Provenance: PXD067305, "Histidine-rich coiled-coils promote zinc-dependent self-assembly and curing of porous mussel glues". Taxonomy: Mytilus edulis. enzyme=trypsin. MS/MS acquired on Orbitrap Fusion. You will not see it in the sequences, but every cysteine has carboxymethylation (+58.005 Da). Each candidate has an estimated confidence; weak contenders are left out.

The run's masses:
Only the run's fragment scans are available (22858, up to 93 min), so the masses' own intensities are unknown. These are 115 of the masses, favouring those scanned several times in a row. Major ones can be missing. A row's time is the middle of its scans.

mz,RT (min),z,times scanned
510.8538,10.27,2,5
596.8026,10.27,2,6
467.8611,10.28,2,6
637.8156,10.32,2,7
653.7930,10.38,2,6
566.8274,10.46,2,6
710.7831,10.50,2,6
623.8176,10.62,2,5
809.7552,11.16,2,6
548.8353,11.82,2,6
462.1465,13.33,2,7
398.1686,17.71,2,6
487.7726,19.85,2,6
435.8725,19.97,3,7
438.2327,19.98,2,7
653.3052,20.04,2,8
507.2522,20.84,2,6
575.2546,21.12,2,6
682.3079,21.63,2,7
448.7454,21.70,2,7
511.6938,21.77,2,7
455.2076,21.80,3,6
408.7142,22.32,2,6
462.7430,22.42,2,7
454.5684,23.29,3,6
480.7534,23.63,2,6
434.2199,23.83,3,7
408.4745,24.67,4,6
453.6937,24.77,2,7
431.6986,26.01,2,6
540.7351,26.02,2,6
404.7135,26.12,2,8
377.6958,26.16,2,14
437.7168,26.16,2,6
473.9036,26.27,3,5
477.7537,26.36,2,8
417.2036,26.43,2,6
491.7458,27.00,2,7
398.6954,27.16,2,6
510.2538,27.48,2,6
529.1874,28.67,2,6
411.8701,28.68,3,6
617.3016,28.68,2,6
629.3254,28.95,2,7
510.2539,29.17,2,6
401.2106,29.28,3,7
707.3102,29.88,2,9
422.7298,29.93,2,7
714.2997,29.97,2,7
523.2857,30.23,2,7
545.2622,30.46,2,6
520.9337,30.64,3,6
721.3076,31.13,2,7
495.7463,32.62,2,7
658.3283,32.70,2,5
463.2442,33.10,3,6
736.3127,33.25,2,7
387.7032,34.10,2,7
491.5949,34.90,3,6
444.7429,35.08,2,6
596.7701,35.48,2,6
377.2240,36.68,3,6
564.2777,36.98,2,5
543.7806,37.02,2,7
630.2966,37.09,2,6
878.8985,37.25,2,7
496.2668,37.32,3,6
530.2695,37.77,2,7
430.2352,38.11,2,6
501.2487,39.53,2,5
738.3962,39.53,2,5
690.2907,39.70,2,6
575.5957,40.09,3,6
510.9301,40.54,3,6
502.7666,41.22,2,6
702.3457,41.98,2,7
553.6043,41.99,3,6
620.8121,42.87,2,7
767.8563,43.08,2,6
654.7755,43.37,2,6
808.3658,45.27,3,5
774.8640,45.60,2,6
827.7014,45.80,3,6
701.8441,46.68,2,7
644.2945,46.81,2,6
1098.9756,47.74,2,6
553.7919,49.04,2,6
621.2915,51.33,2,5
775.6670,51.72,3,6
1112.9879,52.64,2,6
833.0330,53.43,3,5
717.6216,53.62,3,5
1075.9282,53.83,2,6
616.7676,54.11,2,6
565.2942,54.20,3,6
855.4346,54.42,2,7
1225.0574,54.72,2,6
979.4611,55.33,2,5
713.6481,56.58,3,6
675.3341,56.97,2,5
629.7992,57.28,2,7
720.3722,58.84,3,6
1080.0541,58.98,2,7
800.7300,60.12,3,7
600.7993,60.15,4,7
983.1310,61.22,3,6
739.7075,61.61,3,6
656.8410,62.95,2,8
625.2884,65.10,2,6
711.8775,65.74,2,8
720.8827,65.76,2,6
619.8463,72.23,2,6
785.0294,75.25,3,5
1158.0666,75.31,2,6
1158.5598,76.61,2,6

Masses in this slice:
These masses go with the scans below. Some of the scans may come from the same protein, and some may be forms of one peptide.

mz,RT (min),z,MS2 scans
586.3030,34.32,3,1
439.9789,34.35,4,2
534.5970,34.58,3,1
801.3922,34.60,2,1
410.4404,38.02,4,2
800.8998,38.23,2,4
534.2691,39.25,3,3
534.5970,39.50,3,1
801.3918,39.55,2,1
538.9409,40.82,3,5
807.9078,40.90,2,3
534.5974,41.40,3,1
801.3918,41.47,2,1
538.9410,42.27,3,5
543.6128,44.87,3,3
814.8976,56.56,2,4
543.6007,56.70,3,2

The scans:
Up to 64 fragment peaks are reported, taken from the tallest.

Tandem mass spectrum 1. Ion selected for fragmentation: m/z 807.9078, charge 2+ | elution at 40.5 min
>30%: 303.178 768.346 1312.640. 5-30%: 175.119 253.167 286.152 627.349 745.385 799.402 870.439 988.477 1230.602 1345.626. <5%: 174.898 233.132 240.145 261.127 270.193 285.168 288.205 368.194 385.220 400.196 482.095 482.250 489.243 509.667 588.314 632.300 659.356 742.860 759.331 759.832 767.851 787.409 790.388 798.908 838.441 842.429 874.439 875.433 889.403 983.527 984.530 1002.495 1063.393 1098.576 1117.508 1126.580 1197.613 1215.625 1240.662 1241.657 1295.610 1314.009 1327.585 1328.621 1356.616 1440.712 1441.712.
Fragment annotation:
- 175.12: y1 +R
- 303.18: y2 +Q
- 489.24: y4 +AD
- 632.30: y5 +E[Methyl]
- 745.39: y6 +L
- 874.44: y7 +E
- 988.48: y8 +N
- 1117.51: y9 +E
- 1230.60: y10 +L
- 1345.63: y11 +D
- 270.19: b2 +IR
- 385.22: b3 +D
- 627.35: b5 +LE
- 870.44: b7 +NE
- 983.53: b8 +L
- 1126.58: b9 +E[Methyl]
- 1197.61: b10 +A
- 1312.64: b11 +D
- 1440.71: b12 +Q
- 285.17: y2-H2O
- 286.15: y2-NH3
- 400.20: y3-H2O
- 742.86: y12-NH3 2+
- 253.17: b2-NH3
- 368.19: b3-NH3
- 1295.61: b11-NH3
- 1098.58: a9
- 798.91: precursor-H2O 2+
- 799.40: precursor-NH3 2+
- 984.53: b8 13C
- 1441.71: b12 13C
ID: IRDLENELE[Methyl]ADQR (prob. 0.90)
From: Paramyosin (MEDL_24660, A0A8S3RM96)

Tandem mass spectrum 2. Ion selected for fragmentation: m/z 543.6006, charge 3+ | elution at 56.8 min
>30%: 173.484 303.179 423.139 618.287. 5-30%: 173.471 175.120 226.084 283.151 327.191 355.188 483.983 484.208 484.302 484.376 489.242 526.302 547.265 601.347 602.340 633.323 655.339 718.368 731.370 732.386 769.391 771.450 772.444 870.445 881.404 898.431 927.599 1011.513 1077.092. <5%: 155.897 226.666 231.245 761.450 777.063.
Against scan 1, this peptide measures about 13.98 Da heavier. Shared peaks include scan 1's y1, y2 and y4.
Fragment annotation:
- 175.12: y1 +R
- 303.18: y2 +Q
- 489.24: y4 +AD
- 618.29: y5 +E
- 731.37: y6 +L
- 526.30: b4
- 655.34: b5 +E
- 769.39: b6 +N
- 898.43: b7 +E
- 1011.51: b8 +L
- 881.40: b7-NH3
ID: [Formyl]-IRDLENELEADQR (prob. 0.70)
From: Paramyosin (MEDL_24660, A0A8S3RM96), if the peptide is right

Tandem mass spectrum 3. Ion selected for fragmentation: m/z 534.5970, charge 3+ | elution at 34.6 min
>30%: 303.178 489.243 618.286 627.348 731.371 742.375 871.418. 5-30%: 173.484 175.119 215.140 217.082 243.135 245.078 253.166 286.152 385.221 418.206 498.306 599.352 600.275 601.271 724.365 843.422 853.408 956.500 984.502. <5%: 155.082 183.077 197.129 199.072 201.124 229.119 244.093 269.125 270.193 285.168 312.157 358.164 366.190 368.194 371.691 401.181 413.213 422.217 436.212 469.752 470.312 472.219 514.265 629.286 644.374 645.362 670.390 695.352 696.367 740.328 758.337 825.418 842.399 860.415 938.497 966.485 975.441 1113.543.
Relative to scan 1, the neutral mass is about 13.03 Da lighter. The peaks in common include scan 1's b2, b3, b5, y1, y2 and y4. Moved by the same mass: scan 1's b9 to 1113.54, y8 to 975.44.
Fragment annotation:
- 175.12: y1 +R
- 303.18: y2 +Q
- 418.21: y3 +D
- 489.24: y4 +A
- 618.29: y5 +E
- 731.37: y6 +L
- 366.19: y6 2+
- 860.42: y7 +E
- 975.44: y8 +N[Deamidated]
- 270.19: b2 +IR
- 385.22: b3 +D
- 498.31: b4 +L
- 627.35: b5 +E
- 742.38: b6 +N[Deamidated]
- 371.69: b6 2+
- 871.42: b7 +E
- 436.21: b7 2+
- 984.50: b8 +L
- 1113.54: b9 +E
- 285.17: y2-H2O
- 286.15: y2-NH3
- 401.18: y3-NH3
- 472.22: y4-NH3
- 600.28: y5-H2O
- 842.40: y7-H2O
- 253.17: b2-NH3
- 368.19: b3-NH3
- 724.37: b6-H2O
- 853.41: b7-H2O
- 966.49: b8-H2O
- 470.31: a4
- 599.35: a5
- 843.42: a7
- 201.12: int DL-CO
- 215.14: int LE-CO
- 217.08: int EN[Deamidated]-CO
- 229.12: int DL
- 243.14: int LE
- 244.09: int DQ
- 245.08: int EN[Deamidated]
- 358.16: int DLE
- 514.27: int RDLE
ID: IRDLEN[Deamidated]ELEADQR (prob. 0.99)
From: Paramyosin (MEDL_24660, A0A8S3RM96)

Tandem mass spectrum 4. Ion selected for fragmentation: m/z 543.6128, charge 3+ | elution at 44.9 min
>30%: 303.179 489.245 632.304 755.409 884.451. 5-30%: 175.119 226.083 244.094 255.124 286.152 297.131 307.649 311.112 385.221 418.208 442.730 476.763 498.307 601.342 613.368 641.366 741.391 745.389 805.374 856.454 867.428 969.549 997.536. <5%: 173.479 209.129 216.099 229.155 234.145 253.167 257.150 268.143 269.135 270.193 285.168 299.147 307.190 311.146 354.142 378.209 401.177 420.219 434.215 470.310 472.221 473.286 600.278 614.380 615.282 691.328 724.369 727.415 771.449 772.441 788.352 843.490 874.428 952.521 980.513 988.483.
Relative to scan 1, this peptide measures about 14.02 Da heavier. The peaks in common include scan 1's b3, y1, y2, y4, y5, y6, y7 and y8. Moved by the same mass: scan 1's b5 to 641.37, b7 to 884.45, b8 to 997.54.
Fragment annotation:
- 175.12: y1 +R
- 303.18: y2 +Q
- 418.21: y3 +D
- 489.25: y4 +A
- 632.30: y5 +E[Methyl]
- 745.39: y6 +L
- 874.43: y7 +E
- 988.48: y8 +N
- 270.19: b2 +IR
- 385.22: b3 +D
- 498.31: b4 +L
- 641.37: b5 +E[Methyl]
- 755.41: b6 +N
- 378.21: b6 2+
- 884.45: b7 +E
- 442.73: b7 2+
- 997.54: b8 +L
- 285.17: y2-H2O
- 286.15: y2-NH3
- 401.18: y3-NH3
- 472.22: y4-NH3
- 615.28: y5-NH3
- 307.65: y5-H2O 2+
- 253.17: b2-NH3
- 867.43: b7-NH3
- 434.22: b7-NH3 2+
- 980.51: b8-NH3
- 470.31: a4
- 613.37: a5
- 727.42: a6
- 856.45: a7
- 969.55: a8
- 216.10: int NE-CO
- 226.08: int NE-H2O
- 229.16: int LE[Methyl]-CO
- 244.09: int NE
- 257.15: int LE[Methyl]
ID: IRDLE[Methyl]NELE[Methyl]ADQR (prob. 0.90)
From: Paramyosin (MEDL_24660, A0A8S3RM96)

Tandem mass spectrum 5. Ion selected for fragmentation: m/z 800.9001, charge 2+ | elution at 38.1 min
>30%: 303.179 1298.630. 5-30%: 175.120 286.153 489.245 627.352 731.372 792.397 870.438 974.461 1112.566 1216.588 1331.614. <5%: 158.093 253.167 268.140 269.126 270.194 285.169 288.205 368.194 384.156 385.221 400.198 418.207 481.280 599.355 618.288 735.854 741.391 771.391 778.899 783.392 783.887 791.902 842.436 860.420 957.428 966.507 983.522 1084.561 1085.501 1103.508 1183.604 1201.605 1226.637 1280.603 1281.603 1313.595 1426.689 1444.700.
Relative to scan 3, this peptide measures about 0.98 Da lighter. Recurring here: scan 3's b5, y1, y2, y3, y4, y5, y6 and y7. Shifted by that mass: scan 3's b6 to 741.39, b7 to 870.44, b8 to 983.52, b9 to 1112.57, y8 to 974.46.
Fragment annotation:
- 175.12: y1 +R
- 303.18: y2 +Q
- 418.21: y3 +D
- 489.25: y4 +A
- 618.29: y5 +E
- 731.37: y6 +L
- 860.42: y7 +E
- 974.46: y8 +N
- 1103.51: y9 +E
- 1216.59: y10 +L
- 1331.61: y11 +D
- 270.19: b2 +IR
- 385.22: b3 +D
- 627.35: b5 +LE
- 741.39: b6 +N
- 870.44: b7 +E
- 983.52: b8 +L
- 1112.57: b9 +E
- 1183.60: b10 +A
- 1298.63: b11 +D
- 1426.69: b12 +Q
- 158.09: y1-NH3
- 285.17: y2-H2O
- 286.15: y2-NH3
- 400.20: y3-H2O
- 957.43: y8-NH3
- 1085.50: y9-H2O
- 1313.60: y11-H2O
- 735.85: y12-NH3 2+
- 253.17: b2-NH3
- 368.19: b3-NH3
- 481.28: b4-NH3
- 1281.60: b11-NH3
- 599.36: a5
- 842.44: a7
- 791.90: precursor-H2O 2+
- 792.40: precursor-NH3 2+
ID: IRDLENELEADQR (prob. 0.99)
From: Paramyosin (MEDL_24660, A0A8S3RM96)

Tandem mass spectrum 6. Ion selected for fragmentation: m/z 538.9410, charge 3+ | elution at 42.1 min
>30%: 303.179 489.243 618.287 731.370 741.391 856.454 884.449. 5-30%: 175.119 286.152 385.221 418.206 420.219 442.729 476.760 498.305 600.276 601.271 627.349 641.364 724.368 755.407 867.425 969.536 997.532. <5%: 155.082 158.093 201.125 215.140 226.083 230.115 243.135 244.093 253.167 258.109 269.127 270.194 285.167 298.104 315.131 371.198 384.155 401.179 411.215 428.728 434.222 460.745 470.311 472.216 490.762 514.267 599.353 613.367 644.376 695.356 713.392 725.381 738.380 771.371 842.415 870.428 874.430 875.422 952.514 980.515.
The same neutral mass as scan 1, at another charge, but 2 min later. A modification may sit on another residue here, which would move the fragments between the two sites. Recurring here: scan 1's b2, b3, b5, y1, y2, y4 and y7.
Fragment annotation:
- 175.12: y1 +R
- 303.18: y2 +Q
- 418.21: y3 +D
- 489.24: y4 +A
- 618.29: y5 +E
- 731.37: y6 +L
- 874.43: y7 +E[Methyl]
- 270.19: b2 +IR
- 385.22: b3 +D
- 498.31: b4 +L
- 627.35: b5 +E
- 741.39: b6 +N
- 371.20: b6 2+
- 884.45: b7 +E[Methyl]
- 442.73: b7 2+
- 997.53: b8 +L
- 158.09: y1-NH3
- 285.17: y2-H2O
- 286.15: y2-NH3
- 401.18: y3-NH3
- 472.22: y4-NH3
- 600.28: y5-H2O
- 253.17: b2-NH3
- 724.37: b6-NH3
- 867.43: b7-NH3
- 980.52: b8-NH3
- 490.76: b8-NH3 2+
- 470.31: a4
- 599.35: a5
- 713.39: a6
- 856.45: a7
- 969.54: a8
- 215.14: int LE-CO
- 226.08: int EN-H2O
- 230.12: int NE[Methyl]-CO
- 243.14: int LE
- 244.09: int EN
- 258.11: int NE[Methyl]
- 315.13: int ADQ
- 514.27: int RDLE
ID: IRDLENE[Methyl]LEADQR (prob. 0.90)
From: Paramyosin (MEDL_24660, A0A8S3RM96)

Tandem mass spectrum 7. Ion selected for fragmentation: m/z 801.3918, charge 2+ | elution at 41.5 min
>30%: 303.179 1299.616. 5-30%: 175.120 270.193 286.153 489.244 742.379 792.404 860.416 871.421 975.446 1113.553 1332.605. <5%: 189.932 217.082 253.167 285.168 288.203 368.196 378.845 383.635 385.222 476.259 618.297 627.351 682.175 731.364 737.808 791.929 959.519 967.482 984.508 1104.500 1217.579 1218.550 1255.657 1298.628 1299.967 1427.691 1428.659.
The same neutral mass as scan 3, at another charge, but 7 min later. Shared peaks include that scan's b9, y1, y2, y4, y5, y6, y7 and y8.
Fragment annotation:
- 175.12: y1 +R
- 303.18: y2 +Q
- 489.24: y4 +AD
- 618.30: y5 +E
- 731.36: y6 +L
- 860.42: y7 +E
- 975.45: y8 +N[Deamidated]
- 1104.50: y9 +E
- 1217.58: y10 +L
- 1332.61: y11 +D
- 270.19: b2 +IR
- 385.22: b3 +D
- 627.35: b5 +LE
- 742.38: b6 +N[Deamidated]
- 871.42: b7 +E
- 984.51: b8 +L
- 1113.55: b9 +E
- 1299.62: b11 +AD
- 1427.69: b12 +Q
- 285.17: y2-H2O
- 286.15: y2-NH3
- 253.17: b2-NH3
- 368.20: b3-NH3
- 967.48: b8-NH3
- 792.40: precursor-H2O 2+
ID: IRDLEN[Deamidated]ELEADQR (prob. 0.99)
From: Paramyosin (MEDL_24660, A0A8S3RM96)

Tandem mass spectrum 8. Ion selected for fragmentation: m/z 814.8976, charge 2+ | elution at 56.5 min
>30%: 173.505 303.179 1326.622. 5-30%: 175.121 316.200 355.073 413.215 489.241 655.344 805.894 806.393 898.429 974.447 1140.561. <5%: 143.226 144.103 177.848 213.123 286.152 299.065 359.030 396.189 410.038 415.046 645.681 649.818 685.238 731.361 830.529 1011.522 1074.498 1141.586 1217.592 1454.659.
Compared with scan 5, the neutral mass is about 28.00 Da heavier. The peaks in common include scan 5's y1, y2, y4, y6 and y8. Moved by the same mass: that scan's b3 to 413.22, b5 to 655.34, b7 to 898.43, b8 to 1011.52, b9 to 1140.56.
Fragment annotation:
- 175.12: y1 +R
- 303.18: y2 +Q
- 489.24: y4 +AD
- 731.36: y6 +LE
- 974.45: y8 +NE
- 413.22: b3 +[Formyl]-IRD
- 655.34: b5 +LE
- 898.43: b7 +NE
- 1011.52: b8 +L
- 1140.56: b9 +E
- 1326.62: b11 +AD
- 1454.66: b12 +Q
- 286.15: y2-NH3
- 396.19: b3-NH3
- 805.89: precursor-H2O 2+
- 806.39: precursor-NH3 2+
ID: [Formyl]-IRDLENELEADQR (prob. 0.75)
From: Paramyosin (MEDL_24660, A0A8S3RM96), if the peptide is right

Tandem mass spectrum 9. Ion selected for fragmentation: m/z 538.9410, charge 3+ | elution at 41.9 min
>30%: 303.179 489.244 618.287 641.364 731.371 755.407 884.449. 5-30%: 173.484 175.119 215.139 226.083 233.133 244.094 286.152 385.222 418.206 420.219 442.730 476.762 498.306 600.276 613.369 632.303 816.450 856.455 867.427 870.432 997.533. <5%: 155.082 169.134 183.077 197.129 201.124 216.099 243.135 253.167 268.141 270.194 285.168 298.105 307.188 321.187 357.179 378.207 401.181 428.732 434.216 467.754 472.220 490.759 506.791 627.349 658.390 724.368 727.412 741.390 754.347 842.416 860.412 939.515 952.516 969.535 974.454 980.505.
Same precursor as scan 6 and at about the same time. A modification may sit on another residue here, which would move the fragments between the two sites. Shared peaks include that scan's b7 2+, b8, y1, y2, y3, y4, y5 and y6.
Fragment annotation:
- 175.12: y1 +R
- 303.18: y2 +Q
- 418.21: y3 +D
- 489.24: y4 +A
- 618.29: y5 +E
- 731.37: y6 +L
- 860.41: y7 +E
- 974.45: y8 +N
- 270.19: b2 +IR
- 385.22: b3 +D
- 498.31: b4 +L
- 641.36: b5 +E[Methyl]
- 321.19: b5 2+
- 755.41: b6 +N
- 378.21: b6 2+
- 884.45: b7 +E
- 442.73: b7 2+
- 997.53: b8 +L
- 285.17: y2-H2O
- 286.15: y2-NH3
- 401.18: y3-NH3
- 472.22: y4-NH3
- 600.28: y5-H2O
- 253.17: b2-NH3
- 867.43: b7-NH3
- 434.22: b7-NH3 2+
- 980.51: b8-NH3
- 490.76: b8-NH3 2+
- 613.37: a5
- 727.41: a6
- 856.46: a7
- 969.54: a8
- 215.14: int EL-CO
- 216.10: int NE-CO
- 226.08: int NE-H2O
- 243.14: int EL
- 244.09: int NE
- 357.18: int NEL
ID: IRDLE[Methyl]NELEADQR (prob. 0.90)
From: Paramyosin (MEDL_24660, A0A8S3RM96)

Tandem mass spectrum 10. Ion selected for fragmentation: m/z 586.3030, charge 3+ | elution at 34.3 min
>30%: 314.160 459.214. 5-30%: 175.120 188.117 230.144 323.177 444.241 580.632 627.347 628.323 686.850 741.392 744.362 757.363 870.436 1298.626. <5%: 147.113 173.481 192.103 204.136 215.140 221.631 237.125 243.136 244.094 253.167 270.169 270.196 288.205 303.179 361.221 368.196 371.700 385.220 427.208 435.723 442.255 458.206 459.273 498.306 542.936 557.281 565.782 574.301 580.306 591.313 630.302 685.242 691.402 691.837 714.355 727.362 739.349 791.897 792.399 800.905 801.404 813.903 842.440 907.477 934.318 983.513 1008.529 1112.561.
Compared with scan 5, this peptide measures about 156.10 Da heavier. Shared peaks include scan 5's b3, b5, b6, b7, b8, b9, b11 and y1. Moved by the same mass: scan 5's y2 to 459.27 (y3 here), y3 to 574.30 (y4 here).
Fragment annotation:
- 175.12: y1 +R
- 459.27: y3 +QR
- 230.14: y3 2+
- 574.30: y4 +D
- 323.18: y5 2+ +A
- 444.24: y7 2+ +LE
- 565.78: y9 2+ +NE
- 630.30: y10 2+ +E
- 686.85: y11 2+ +L
- 744.36: y12 2+ +D
- 270.20: b2 +IR
- 385.22: b3 +D
- 498.31: b4 +L
- 627.35: b5 +E
- 741.39: b6 +N
- 870.44: b7 +E
- 435.72: b7 2+
- 983.51: b8 +L
- 1112.56: b9 +E
- 1298.63: b11 +AD
- 791.90: b13 2+ +QR
- 442.26: y3-NH3
- 221.63: y3-NH3 2+
- 557.28: y4-NH3
- 628.32: y5-NH3
- 757.36: y6-NH3
- 813.90: y13-NH3 2+
- 253.17: b2-NH3
- 368.20: b3-NH3
- 427.21: b7-NH3 2+
- 842.44: a7
- 580.31: precursor-H2O 3+
- 580.63: precursor-NH3 3+
- 215.14: int LE-CO
- 243.14: int LE
- 244.09: int EN
- 792.40: b13 2+ 13C
ID: IRDLENELEADQRR (prob. 0.99)
From: Paramyosin (MEDL_24660, A0A8S3RM96)

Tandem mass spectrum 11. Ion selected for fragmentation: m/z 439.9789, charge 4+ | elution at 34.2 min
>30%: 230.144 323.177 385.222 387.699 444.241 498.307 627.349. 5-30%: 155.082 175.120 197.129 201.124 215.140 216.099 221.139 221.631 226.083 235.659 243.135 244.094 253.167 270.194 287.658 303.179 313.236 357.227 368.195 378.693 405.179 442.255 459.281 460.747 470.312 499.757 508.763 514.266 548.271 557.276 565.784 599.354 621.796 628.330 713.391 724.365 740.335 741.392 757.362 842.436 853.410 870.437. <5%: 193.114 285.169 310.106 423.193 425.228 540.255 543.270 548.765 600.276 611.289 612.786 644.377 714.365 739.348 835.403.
Same neutral mass as scan 10, at another charge and at about the same time. Shared peaks include that scan's b6, b7, y1, y3, y3 2+, y5 2+, y7 2+ and y9 2+.
Fragment annotation:
- 175.12: y1 +R
- 459.28: y3 +QR
- 230.14: y3 2+
- 287.66: y4 2+ +D
- 323.18: y5 2+ +A
- 387.70: y6 2+ +E
- 444.24: y7 2+ +L
- 508.76: y8 2+ +E
- 565.78: y9 2+ +N
- 270.19: b2 +IR
- 385.22: b3 +D
- 193.11: b3 2+
- 498.31: b4 +L
- 627.35: b5 +E
- 741.39: b6 +N
- 870.44: b7 +E
- 442.26: y3-NH3
- 221.63: y3-NH3 2+
- 757.36: y6-NH3
- 378.69: y6-H2O 2+
- 499.76: y8-H2O 2+
- 621.80: y10-NH3 2+
- 253.17: b2-NH3
- 368.20: b3-NH3
- 724.37: b6-NH3
- 853.41: b7-NH3
- 548.27: b9-NH3 2+
- 357.23: a3
- 470.31: a4
- 599.35: a5
- 842.44: a7
- 215.14: int LE-CO
- 216.10: int EN-CO
- 226.08: int EN-H2O
- 243.14: int LE
- 244.09: int EN
- 285.17: int QR
- 514.27: int RDLE
ID: IRDLENELEADQRR (prob. 0.99)
From: Paramyosin (MEDL_24660, A0A8S3RM96)

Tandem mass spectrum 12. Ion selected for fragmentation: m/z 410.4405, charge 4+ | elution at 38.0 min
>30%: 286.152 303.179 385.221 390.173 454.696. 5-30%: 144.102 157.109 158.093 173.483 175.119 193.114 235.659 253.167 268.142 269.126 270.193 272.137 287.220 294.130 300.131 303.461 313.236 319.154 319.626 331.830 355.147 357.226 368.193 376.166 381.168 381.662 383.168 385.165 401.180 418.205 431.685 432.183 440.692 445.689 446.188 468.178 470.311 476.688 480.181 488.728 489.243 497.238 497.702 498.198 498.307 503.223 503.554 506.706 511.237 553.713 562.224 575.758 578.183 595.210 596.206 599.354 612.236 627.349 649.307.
Compared with scan 5, this peptide measures about 37.95 Da heavier. Shared peaks include that scan's b2, b3, b5, y1, y2, y3 and y4.
Fragment annotation:
- 175.12: y1 +R
- 303.18: y2 +Q
- 418.21: y3 +D
- 489.24: y4 +A
- 506.71: y8 2+
- 270.19: b2 +IR
- 385.22: b3 +D
- 193.11: b3 2+
- 498.31: b4 +L
- 627.35: b5 +E
- 454.70: b7 2+ +NE[Cation:Ca]
- 511.24: b8 2+ +L
- 575.76: b9 2+ +E
- 157.11: y1-H2O
- 158.09: y1-NH3
- 286.15: y2-NH3
- 401.18: y3-NH3
- 497.70: y8-H2O 2+
- 498.20: y8-NH3 2+
- 562.22: y9-H2O 2+
- 253.17: b2-NH3
- 368.19: b3-NH3
- 445.69: b7-H2O 2+
- 357.23: a3
- 470.31: a4
- 599.35: a5
- 272.14: int RD
ID: IRDLENELEADQR and a calcium ion in place of two protons (+37.947 Da), position not fixed by the fragments (prob. 0.90)
From: Paramyosin (MEDL_24660, A0A8S3RM96)

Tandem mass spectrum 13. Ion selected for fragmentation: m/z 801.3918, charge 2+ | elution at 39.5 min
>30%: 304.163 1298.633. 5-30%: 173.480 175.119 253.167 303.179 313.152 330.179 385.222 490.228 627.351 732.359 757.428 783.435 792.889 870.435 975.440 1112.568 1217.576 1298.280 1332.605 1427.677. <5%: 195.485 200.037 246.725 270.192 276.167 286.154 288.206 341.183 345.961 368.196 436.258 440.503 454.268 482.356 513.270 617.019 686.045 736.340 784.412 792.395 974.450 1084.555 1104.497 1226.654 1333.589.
Same precursor as scan 7, but 2 min earlier. A modification may sit on another residue here, which would move the fragments between the two sites. Recurring here: scan 7's b3, b5, b12, y1, y8, y9, y10 and y11.
Fragment annotation:
- 175.12: y1 +R
- 304.16: y2 +Q[Deamidated]
- 490.23: y4 +AD
- 732.36: y6 +LE
- 975.44: y8 +NE
- 1104.50: y9 +E
- 1217.58: y10 +L
- 1332.61: y11 +D
- 270.19: b2 +IR
- 385.22: b3 +D
- 627.35: b5 +LE
- 870.44: b7 +NE
- 1112.57: b9 +LE
- 1298.63: b11 +AD
- 1427.68: b12 +Q[Deamidated]
- 286.15: y2-H2O
- 736.34: y12-NH3 2+
- 253.17: b2-NH3
- 368.20: b3-NH3
- 792.40: precursor-H2O 2+
- 792.89: precursor-NH3 2+
ID: IRDLENELEADQ[Deamidated]R (prob. 0.99)
From: Paramyosin (MEDL_24660, A0A8S3RM96)

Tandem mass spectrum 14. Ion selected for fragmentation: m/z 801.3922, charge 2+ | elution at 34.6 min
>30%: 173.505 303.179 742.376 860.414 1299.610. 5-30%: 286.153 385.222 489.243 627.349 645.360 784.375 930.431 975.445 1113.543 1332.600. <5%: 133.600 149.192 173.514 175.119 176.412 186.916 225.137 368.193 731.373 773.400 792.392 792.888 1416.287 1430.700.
The same neutral mass as scan 3, at another charge and at about the same time. Recurring here: scan 3's b6, b9, y1, y2, y4, y6, y7 and y8.
Fragment annotation:
- 175.12: y1 +R
- 303.18: y2 +Q
- 489.24: y4 +AD
- 731.37: y6 +LE
- 860.41: y7 +E
- 975.45: y8 +N[Deamidated]
- 1332.60: y11 +DLE
- 385.22: b3 +IRD
- 627.35: b5 +LE
- 742.38: b6 +N[Deamidated]
- 1113.54: b9 +ELE
- 1299.61: b11 +AD
- 286.15: y2-NH3
- 368.19: b3-NH3
- 792.39: precursor-H2O 2+
- 792.89: precursor-NH3 2+
ID: IRDLEN[Deamidated]ELEADQR (prob. 0.99)
From: Paramyosin (MEDL_24660, A0A8S3RM96)

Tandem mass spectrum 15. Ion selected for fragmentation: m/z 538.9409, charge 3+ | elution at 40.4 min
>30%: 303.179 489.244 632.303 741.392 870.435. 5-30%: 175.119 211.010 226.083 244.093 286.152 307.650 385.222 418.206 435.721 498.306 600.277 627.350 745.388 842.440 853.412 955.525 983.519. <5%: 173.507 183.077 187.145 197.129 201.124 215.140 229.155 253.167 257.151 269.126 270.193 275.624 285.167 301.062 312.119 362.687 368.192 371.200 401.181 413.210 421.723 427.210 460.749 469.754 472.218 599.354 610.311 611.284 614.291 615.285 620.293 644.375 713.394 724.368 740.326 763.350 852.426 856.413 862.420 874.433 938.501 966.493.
Same neutral mass as scan 1, at another charge and at about the same time. The peaks in common include that scan's b7, b8, y1, y2, y4, y5, y6 and y7.
Fragment annotation:
- 175.12: y1 +R
- 303.18: y2 +Q
- 418.21: y3 +D
- 489.24: y4 +A
- 632.30: y5 +E[Methyl]
- 745.39: y6 +L
- 874.43: y7 +E
- 270.19: b2 +IR
- 385.22: b3 +D
- 498.31: b4 +L
- 627.35: b5 +E
- 741.39: b6 +N
- 371.20: b6 2+
- 870.44: b7 +E
- 435.72: b7 2+
- 983.52: b8 +L
- 285.17: y2-H2O
- 286.15: y2-NH3
- 401.18: y3-NH3
- 472.22: y4-NH3
- 614.29: y5-H2O
- 307.65: y5-H2O 2+
- 856.41: y7-H2O
- 253.17: b2-NH3
- 368.19: b3-NH3
- 724.37: b6-NH3
- 362.69: b6-NH3 2+
- 852.43: b7-H2O
- 853.41: b7-NH3
- 427.21: b7-NH3 2+
- 966.49: b8-NH3
- 599.35: a5
- 713.39: a6
- 842.44: a7
- 955.53: a8
- 226.08: int EN-H2O
- 229.16: int LE[Methyl]-CO
- 244.09: int EN
- 257.15: int LE[Methyl]
ID: IRDLENELE[Methyl]ADQR (prob. 0.90)
From: Paramyosin (MEDL_24660, A0A8S3RM96)

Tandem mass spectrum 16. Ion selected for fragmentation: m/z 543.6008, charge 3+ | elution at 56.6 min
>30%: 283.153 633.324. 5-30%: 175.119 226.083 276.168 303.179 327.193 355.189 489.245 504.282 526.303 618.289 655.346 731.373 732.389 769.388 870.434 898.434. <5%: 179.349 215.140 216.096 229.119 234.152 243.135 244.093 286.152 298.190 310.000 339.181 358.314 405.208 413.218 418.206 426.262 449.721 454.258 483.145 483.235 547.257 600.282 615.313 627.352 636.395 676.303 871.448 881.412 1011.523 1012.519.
Compared with scan 5, this peptide measures about 27.99 Da heavier. The peaks in common include that scan's y1, y2, y3, y4, y5 and y6. Shifted by that mass: that scan's b2 to 298.19, b3 to 413.22, b5 to 655.35, b6 to 769.39, b7 to 898.43.
Fragment annotation:
- 175.12: y1 +R
- 303.18: y2 +Q
- 418.21: y3 +D
- 489.25: y4 +A
- 618.29: y5 +E
- 731.37: y6 +L
- 298.19: b2 +[Formyl]-IR
- 413.22: b3 +D
- 526.30: b4 +L
- 655.35: b5 +E
- 769.39: b6 +N
- 898.43: b7 +E
- 449.72: b7 2+
- 1011.52: b8 +L
- 286.15: y2-NH3
- 600.28: y5-H2O
- 881.41: b7-NH3
- 627.35: a5
- 870.43: a7
- 1012.52: b8 13C
ID: [Formyl]-IRDLENELEADQR (prob. 0.85)
From: Paramyosin (MEDL_24660, A0A8S3RM96)

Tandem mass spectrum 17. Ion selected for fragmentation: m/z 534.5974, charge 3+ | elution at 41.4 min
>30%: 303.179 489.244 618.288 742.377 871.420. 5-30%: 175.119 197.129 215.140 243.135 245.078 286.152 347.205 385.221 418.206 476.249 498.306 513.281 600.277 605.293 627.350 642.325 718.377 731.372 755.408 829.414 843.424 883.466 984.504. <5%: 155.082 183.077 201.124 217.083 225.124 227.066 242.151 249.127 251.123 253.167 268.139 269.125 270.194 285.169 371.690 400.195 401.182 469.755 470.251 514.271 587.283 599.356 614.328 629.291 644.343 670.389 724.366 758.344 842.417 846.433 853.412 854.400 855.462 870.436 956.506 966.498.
Same neutral mass as scan 14, in a different charge state, but 7 min later. The peaks in common include scan 14's b3, b5, b6, y1, y2, y4 and y6.
Fragment annotation:
- 175.12: y1 +R
- 303.18: y2 +Q
- 418.21: y3 +D
- 489.24: y4 +A
- 618.29: y5 +E
- 731.37: y6 +L
- 270.19: b2 +IR
- 385.22: b3 +D
- 498.31: b4 +L
- 627.35: b5 +E
- 742.38: b6 +N[Deamidated]
- 371.69: b6 2+
- 871.42: b7 +E
- 984.50: b8 +L
- 285.17: y2-H2O
- 286.15: y2-NH3
- 400.20: y3-H2O
- 401.18: y3-NH3
- 600.28: y5-H2O
- 253.17: b2-NH3
- 724.37: b6-H2O
- 853.41: b7-H2O
- 854.40: b7-NH3
- 966.50: b8-H2O
- 599.36: a5
- 843.42: a7
- 956.51: a8
- 215.14: int LE-CO
- 217.08: int EN[Deamidated]-CO
- 225.12: int LE-H2O
- 227.07: int EN[Deamidated]-H2O
- 243.14: int LE
- 245.08: int EN[Deamidated]
ID: IRDLEN[Deamidated]ELEADQR (prob. 0.99)
From: Paramyosin (MEDL_24660, A0A8S3RM96)

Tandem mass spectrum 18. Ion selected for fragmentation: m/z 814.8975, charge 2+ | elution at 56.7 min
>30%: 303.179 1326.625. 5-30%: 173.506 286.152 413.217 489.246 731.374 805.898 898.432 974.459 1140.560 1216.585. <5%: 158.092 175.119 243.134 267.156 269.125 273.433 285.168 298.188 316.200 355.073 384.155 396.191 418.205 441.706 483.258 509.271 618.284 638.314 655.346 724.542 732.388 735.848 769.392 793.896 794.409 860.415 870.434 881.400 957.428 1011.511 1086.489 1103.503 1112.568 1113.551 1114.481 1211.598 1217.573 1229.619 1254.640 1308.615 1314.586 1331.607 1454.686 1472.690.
The same neutral mass as scan 16, at another charge and at about the same time. Shared peaks include that scan's b7, b8, y1, y2, y3, y4, y5 and y6.
Fragment annotation:
- 175.12: y1 +R
- 303.18: y2 +Q
- 418.21: y3 +D
- 489.25: y4 +A
- 618.28: y5 +E
- 731.37: y6 +L
- 860.42: y7 +E
- 974.46: y8 +N
- 1103.50: y9 +E
- 1216.59: y10 +L
- 1331.61: y11 +D
- 298.19: b2 +[Formyl]-IR
- 413.22: b3 +D
- 655.35: b5 +LE
- 769.39: b6 +N
- 898.43: b7 +E
- 1011.51: b8 +L
- 1140.56: b9 +E
- 1211.60: b10 +A
- 1326.63: b11 +D
- 1454.69: b12 +Q
- 158.09: y1-NH3
- 285.17: y2-H2O
- 286.15: y2-NH3
- 957.43: y8-NH3
- 1086.49: y9-NH3
- 1314.59: y11-NH3
- 735.85: y12-NH3 2+
- 396.19: b3-NH3
- 509.27: b4-NH3
- 638.31: b5-NH3
- 881.40: b7-NH3
- 1308.62: b11-H2O
- 870.43: a7
- 1112.57: a9
- 805.90: precursor-H2O 2+
- 243.13: int LE
ID: [Formyl]-IRDLENELEADQR (prob. 0.85)
From: Paramyosin (MEDL_24660, A0A8S3RM96)

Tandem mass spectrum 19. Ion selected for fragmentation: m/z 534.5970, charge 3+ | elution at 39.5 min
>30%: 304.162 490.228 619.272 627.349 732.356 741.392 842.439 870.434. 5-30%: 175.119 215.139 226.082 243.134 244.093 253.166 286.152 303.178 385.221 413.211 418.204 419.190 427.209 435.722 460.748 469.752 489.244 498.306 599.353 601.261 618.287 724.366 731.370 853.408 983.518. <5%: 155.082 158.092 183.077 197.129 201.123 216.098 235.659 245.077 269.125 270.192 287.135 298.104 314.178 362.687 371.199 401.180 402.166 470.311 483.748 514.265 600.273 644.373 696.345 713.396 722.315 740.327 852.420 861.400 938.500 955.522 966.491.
Same precursor as scan 3, but 5 min later. A modification may sit on another residue here, which would move the fragments between the two sites. Shared peaks include scan 3's b2, b3, b4, b5 and y1.
Fragment annotation:
- 175.12: y1 +R
- 304.16: y2 +Q[Deamidated]
- 419.19: y3 +D
- 490.23: y4 +A
- 619.27: y5 +E
- 732.36: y6 +L
- 861.40: y7 +E
- 270.19: b2 +IR
- 385.22: b3 +D
- 498.31: b4 +L
- 627.35: b5 +E
- 314.18: b5 2+
- 741.39: b6 +N
- 371.20: b6 2+
- 870.43: b7 +E
- 435.72: b7 2+
- 983.52: b8 +L
- 158.09: y1-NH3
- 286.15: y2-H2O
- 287.14: y2-NH3
- 401.18: y3-H2O
- 402.17: y3-NH3
- 601.26: y5-H2O
- 253.17: b2-NH3
- 724.37: b6-NH3
- 362.69: b6-NH3 2+
- 852.42: b7-H2O
- 853.41: b7-NH3
- 427.21: b7-NH3 2+
- 966.49: b8-NH3
- 483.75: b8-NH3 2+
- 470.31: a4
- 599.35: a5
- 713.40: a6
- 842.44: a7
- 955.52: a8
- 215.14: int LE-CO
- 216.10: int EN-CO
- 226.08: int EN-H2O
- 243.13: int LE
- 244.09: int EN
- 245.08: int DQ[Deamidated]
- 514.27: int RDLE
ID: IRDLENELEADQ[Deamidated]R (prob. 0.99)
From: Paramyosin (MEDL_24660, A0A8S3RM96)

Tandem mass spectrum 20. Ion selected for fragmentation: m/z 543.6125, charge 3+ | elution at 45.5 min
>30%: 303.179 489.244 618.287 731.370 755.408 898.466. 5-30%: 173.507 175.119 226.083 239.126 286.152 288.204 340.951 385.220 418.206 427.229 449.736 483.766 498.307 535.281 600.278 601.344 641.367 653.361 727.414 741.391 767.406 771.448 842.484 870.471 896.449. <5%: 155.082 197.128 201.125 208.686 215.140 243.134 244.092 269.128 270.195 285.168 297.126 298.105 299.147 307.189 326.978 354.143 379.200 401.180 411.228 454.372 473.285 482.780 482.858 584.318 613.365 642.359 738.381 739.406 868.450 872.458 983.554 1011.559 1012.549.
The same precursor as scan 4. A modification may sit on another residue here, which would move the fragments between the two sites. Recurring here: scan 4's b3, b4, b5, b6, y1, y2, y3 and y4.
Fragment annotation:
- 175.12: y1 +R
- 303.18: y2 +Q
- 418.21: y3 +D
- 489.24: y4 +A
- 618.29: y5 +E
- 731.37: y6 +L
- 270.20: b2 +IR
- 385.22: b3 +D
- 498.31: b4 +L
- 641.37: b5 +E[Methyl]
- 755.41: b6 +N
- 898.47: b7 +E[Methyl]
- 449.74: b7 2+
- 1011.56: b8 +L
- 285.17: y2-H2O
- 286.15: y2-NH3
- 401.18: y3-NH3
- 600.28: y5-H2O
- 738.38: b6-NH3
- 613.37: a5
- 727.41: a6
- 870.47: a7
- 983.55: a8
- 215.14: int LE-CO
- 243.13: int LE
- 244.09: int DQ
ID: IRDLE[Methyl]NE[Methyl]LEADQR (prob. 0.90)
From: Paramyosin (MEDL_24660, A0A8S3RM96)

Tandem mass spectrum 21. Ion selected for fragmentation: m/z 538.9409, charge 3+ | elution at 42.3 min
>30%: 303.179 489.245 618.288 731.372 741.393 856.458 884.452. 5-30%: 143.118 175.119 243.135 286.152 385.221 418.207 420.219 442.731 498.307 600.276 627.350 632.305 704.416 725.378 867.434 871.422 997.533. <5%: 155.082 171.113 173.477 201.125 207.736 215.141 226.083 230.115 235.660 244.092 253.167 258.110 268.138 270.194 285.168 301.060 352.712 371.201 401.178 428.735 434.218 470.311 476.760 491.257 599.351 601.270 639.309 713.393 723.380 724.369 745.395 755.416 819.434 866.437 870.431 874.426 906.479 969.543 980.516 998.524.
The same precursor as scan 15, but 2 min later. A modification may sit on another residue here, which would move the fragments between the two sites. Recurring here: scan 15's b5, b6, b6 2+, y1, y2, y3, y4 and y7.
Fragment annotation:
- 175.12: y1 +R
- 303.18: y2 +Q
- 418.21: y3 +D
- 489.25: y4 +A
- 618.29: y5 +E
- 731.37: y6 +L
- 874.43: y7 +E[Methyl]
- 270.19: b2 +IR
- 385.22: b3 +D
- 498.31: b4 +L
- 627.35: b5 +E
- 741.39: b6 +N
- 371.20: b6 2+
- 884.45: b7 +E[Methyl]
- 442.73: b7 2+
- 997.53: b8 +L
- 285.17: y2-H2O
- 286.15: y2-NH3
- 401.18: y3-NH3
- 600.28: y5-H2O
- 253.17: b2-NH3
- 723.38: b6-H2O
- 724.37: b6-NH3
- 866.44: b7-H2O
- 867.43: b7-NH3
- 434.22: b7-NH3 2+
- 980.52: b8-NH3
- 470.31: a4
- 599.35: a5
- 713.39: a6
- 856.46: a7
- 969.54: a8
- 215.14: int LE-CO
- 226.08: int EN-H2O
- 230.12: int NE[Methyl]-CO
- 243.14: int LE
- 244.09: int EN
- 258.11: int NE[Methyl]
ID: IRDLENE[Methyl]LEADQR (prob. 0.90)
From: Paramyosin (MEDL_24660, A0A8S3RM96)

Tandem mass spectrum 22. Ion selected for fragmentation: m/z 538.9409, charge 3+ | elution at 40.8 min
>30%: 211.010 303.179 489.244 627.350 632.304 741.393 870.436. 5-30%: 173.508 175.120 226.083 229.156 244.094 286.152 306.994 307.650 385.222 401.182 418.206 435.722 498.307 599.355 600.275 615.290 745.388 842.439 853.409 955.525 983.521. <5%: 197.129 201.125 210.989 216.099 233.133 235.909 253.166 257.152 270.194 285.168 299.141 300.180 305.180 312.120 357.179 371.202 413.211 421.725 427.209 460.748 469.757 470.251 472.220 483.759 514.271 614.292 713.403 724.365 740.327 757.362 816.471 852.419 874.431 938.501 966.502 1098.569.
Same precursor as scan 15 and at about the same time. Shared peaks include that scan's b8, y1, y2, y3, y4, y5, y6 and y7.
Fragment annotation:
- 175.12: y1 +R
- 303.18: y2 +Q
- 418.21: y3 +D
- 489.24: y4 +A
- 632.30: y5 +E[Methyl]
- 745.39: y6 +L
- 874.43: y7 +E
- 270.19: b2 +IR
- 385.22: b3 +D
- 498.31: b4 +L
- 627.35: b5 +E
- 741.39: b6 +N
- 371.20: b6 2+
- 870.44: b7 +E
- 435.72: b7 2+
- 983.52: b8 +L
- 285.17: y2-H2O
- 286.15: y2-NH3
- 401.18: y3-NH3
- 472.22: y4-NH3
- 614.29: y5-H2O
- 307.65: y5-H2O 2+
- 253.17: b2-NH3
- 724.37: b6-NH3
- 852.42: b7-H2O
- 853.41: b7-NH3
- 427.21: b7-NH3 2+
- 966.50: b8-NH3
- 599.36: a5
- 713.40: a6
- 842.44: a7
- 955.53: a8
- 216.10: int EN-CO
- 226.08: int EN-H2O
- 229.16: int LE[Methyl]-CO
- 244.09: int EN
- 257.15: int LE[Methyl]
- 357.18: int LEN
ID: IRDLENELE[Methyl]ADQR (prob. 0.90)
From: Paramyosin (MEDL_24660, A0A8S3RM96)

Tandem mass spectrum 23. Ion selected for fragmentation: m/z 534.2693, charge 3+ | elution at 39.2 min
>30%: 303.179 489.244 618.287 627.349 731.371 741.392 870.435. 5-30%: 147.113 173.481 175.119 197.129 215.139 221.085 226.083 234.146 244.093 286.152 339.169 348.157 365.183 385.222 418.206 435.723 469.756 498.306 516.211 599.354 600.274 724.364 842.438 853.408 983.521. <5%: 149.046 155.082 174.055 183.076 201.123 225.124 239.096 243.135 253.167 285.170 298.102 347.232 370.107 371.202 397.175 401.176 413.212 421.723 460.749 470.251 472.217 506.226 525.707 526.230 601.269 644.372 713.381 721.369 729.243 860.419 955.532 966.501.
Same neutral mass as scan 5, in a different charge state. Recurring here: that scan's b8, y1, y2, y3, y4, y5, y6 and y7.
Fragment annotation:
- 175.12: y1 +R
- 303.18: y2 +Q
- 418.21: y3 +D
- 489.24: y4 +A
- 618.29: y5 +E
- 731.37: y6 +L
- 860.42: y7 +E
- 385.22: b3 +IRD
- 498.31: b4 +L
- 627.35: b5 +E
- 741.39: b6 +N
- 371.20: b6 2+
- 870.44: b7 +E
- 435.72: b7 2+
- 983.52: b8 +L
- 285.17: y2-H2O
- 286.15: y2-NH3
- 401.18: y3-NH3
- 472.22: y4-NH3
- 600.27: y5-H2O
- 253.17: b2-NH3
- 724.36: b6-NH3
- 853.41: b7-NH3
- 966.50: b8-NH3
- 599.35: a5
- 842.44: a7
- 955.53: a8
- 215.14: int LE-CO
- 225.12: int LE-H2O
- 226.08: int EN-H2O
- 243.14: int LE
- 244.09: int EN
ID: IRDLENELEADQR (prob. 0.99)
From: Paramyosin (MEDL_24660, A0A8S3RM96)

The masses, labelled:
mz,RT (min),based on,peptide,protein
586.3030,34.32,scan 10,IRDLENELEADQRR,Paramyosin (A0A8S3RM96)
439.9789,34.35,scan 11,IRDLENELEADQRR,Paramyosin (A0A8S3RM96)
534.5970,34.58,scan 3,IRDLEN[Deamidated]ELEADQR,Paramyosin (A0A8S3RM96)
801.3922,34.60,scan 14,IRDLEN[Deamidated]ELEADQR,Paramyosin (A0A8S3RM96)
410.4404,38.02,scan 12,IRDLENELEADQR with a calcium ion in place of two protons (+37.947 Da) (unlocalised),Paramyosin (A0A8S3RM96)
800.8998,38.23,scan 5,IRDLENELEADQR,Paramyosin (A0A8S3RM96)
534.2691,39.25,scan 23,IRDLENELEADQR,Paramyosin (A0A8S3RM96)
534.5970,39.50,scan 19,IRDLENELEADQ[Deamidated]R,Paramyosin (A0A8S3RM96)
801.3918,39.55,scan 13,IRDLENELEADQ[Deamidated]R,Paramyosin (A0A8S3RM96)
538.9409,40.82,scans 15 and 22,IRDLENELE[Methyl]ADQR,Paramyosin (A0A8S3RM96)
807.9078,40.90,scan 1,IRDLENELE[Methyl]ADQR,Paramyosin (A0A8S3RM96)
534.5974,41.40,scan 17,IRDLEN[Deamidated]ELEADQR,Paramyosin (A0A8S3RM96)
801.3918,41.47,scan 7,IRDLEN[Deamidated]ELEADQR,Paramyosin (A0A8S3RM96)
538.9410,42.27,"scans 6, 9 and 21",IRDLENE[Methyl]LEADQR,Paramyosin (A0A8S3RM96)
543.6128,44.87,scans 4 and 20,IRDLE[Methyl]NELE[Methyl]ADQR,Paramyosin (A0A8S3RM96)
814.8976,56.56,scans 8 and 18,[Formyl]-IRDLENELEADQR,Paramyosin (A0A8S3RM96)
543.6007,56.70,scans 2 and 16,[Formyl]-IRDLENELEADQR,Paramyosin (A0A8S3RM96)

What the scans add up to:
- Scans 1, 3, 4, 5, 6, 7, 9, 10, 11, 12, 13, 14, 15, 16, 17, 18, 19, 20, 21, 22 and 23: 2 peptides of Paramyosin (MEDL_24660, A0A8S3RM96). These scans cover residues 746-759 of its 869 residues. Scans 2 and 8 may belong here too.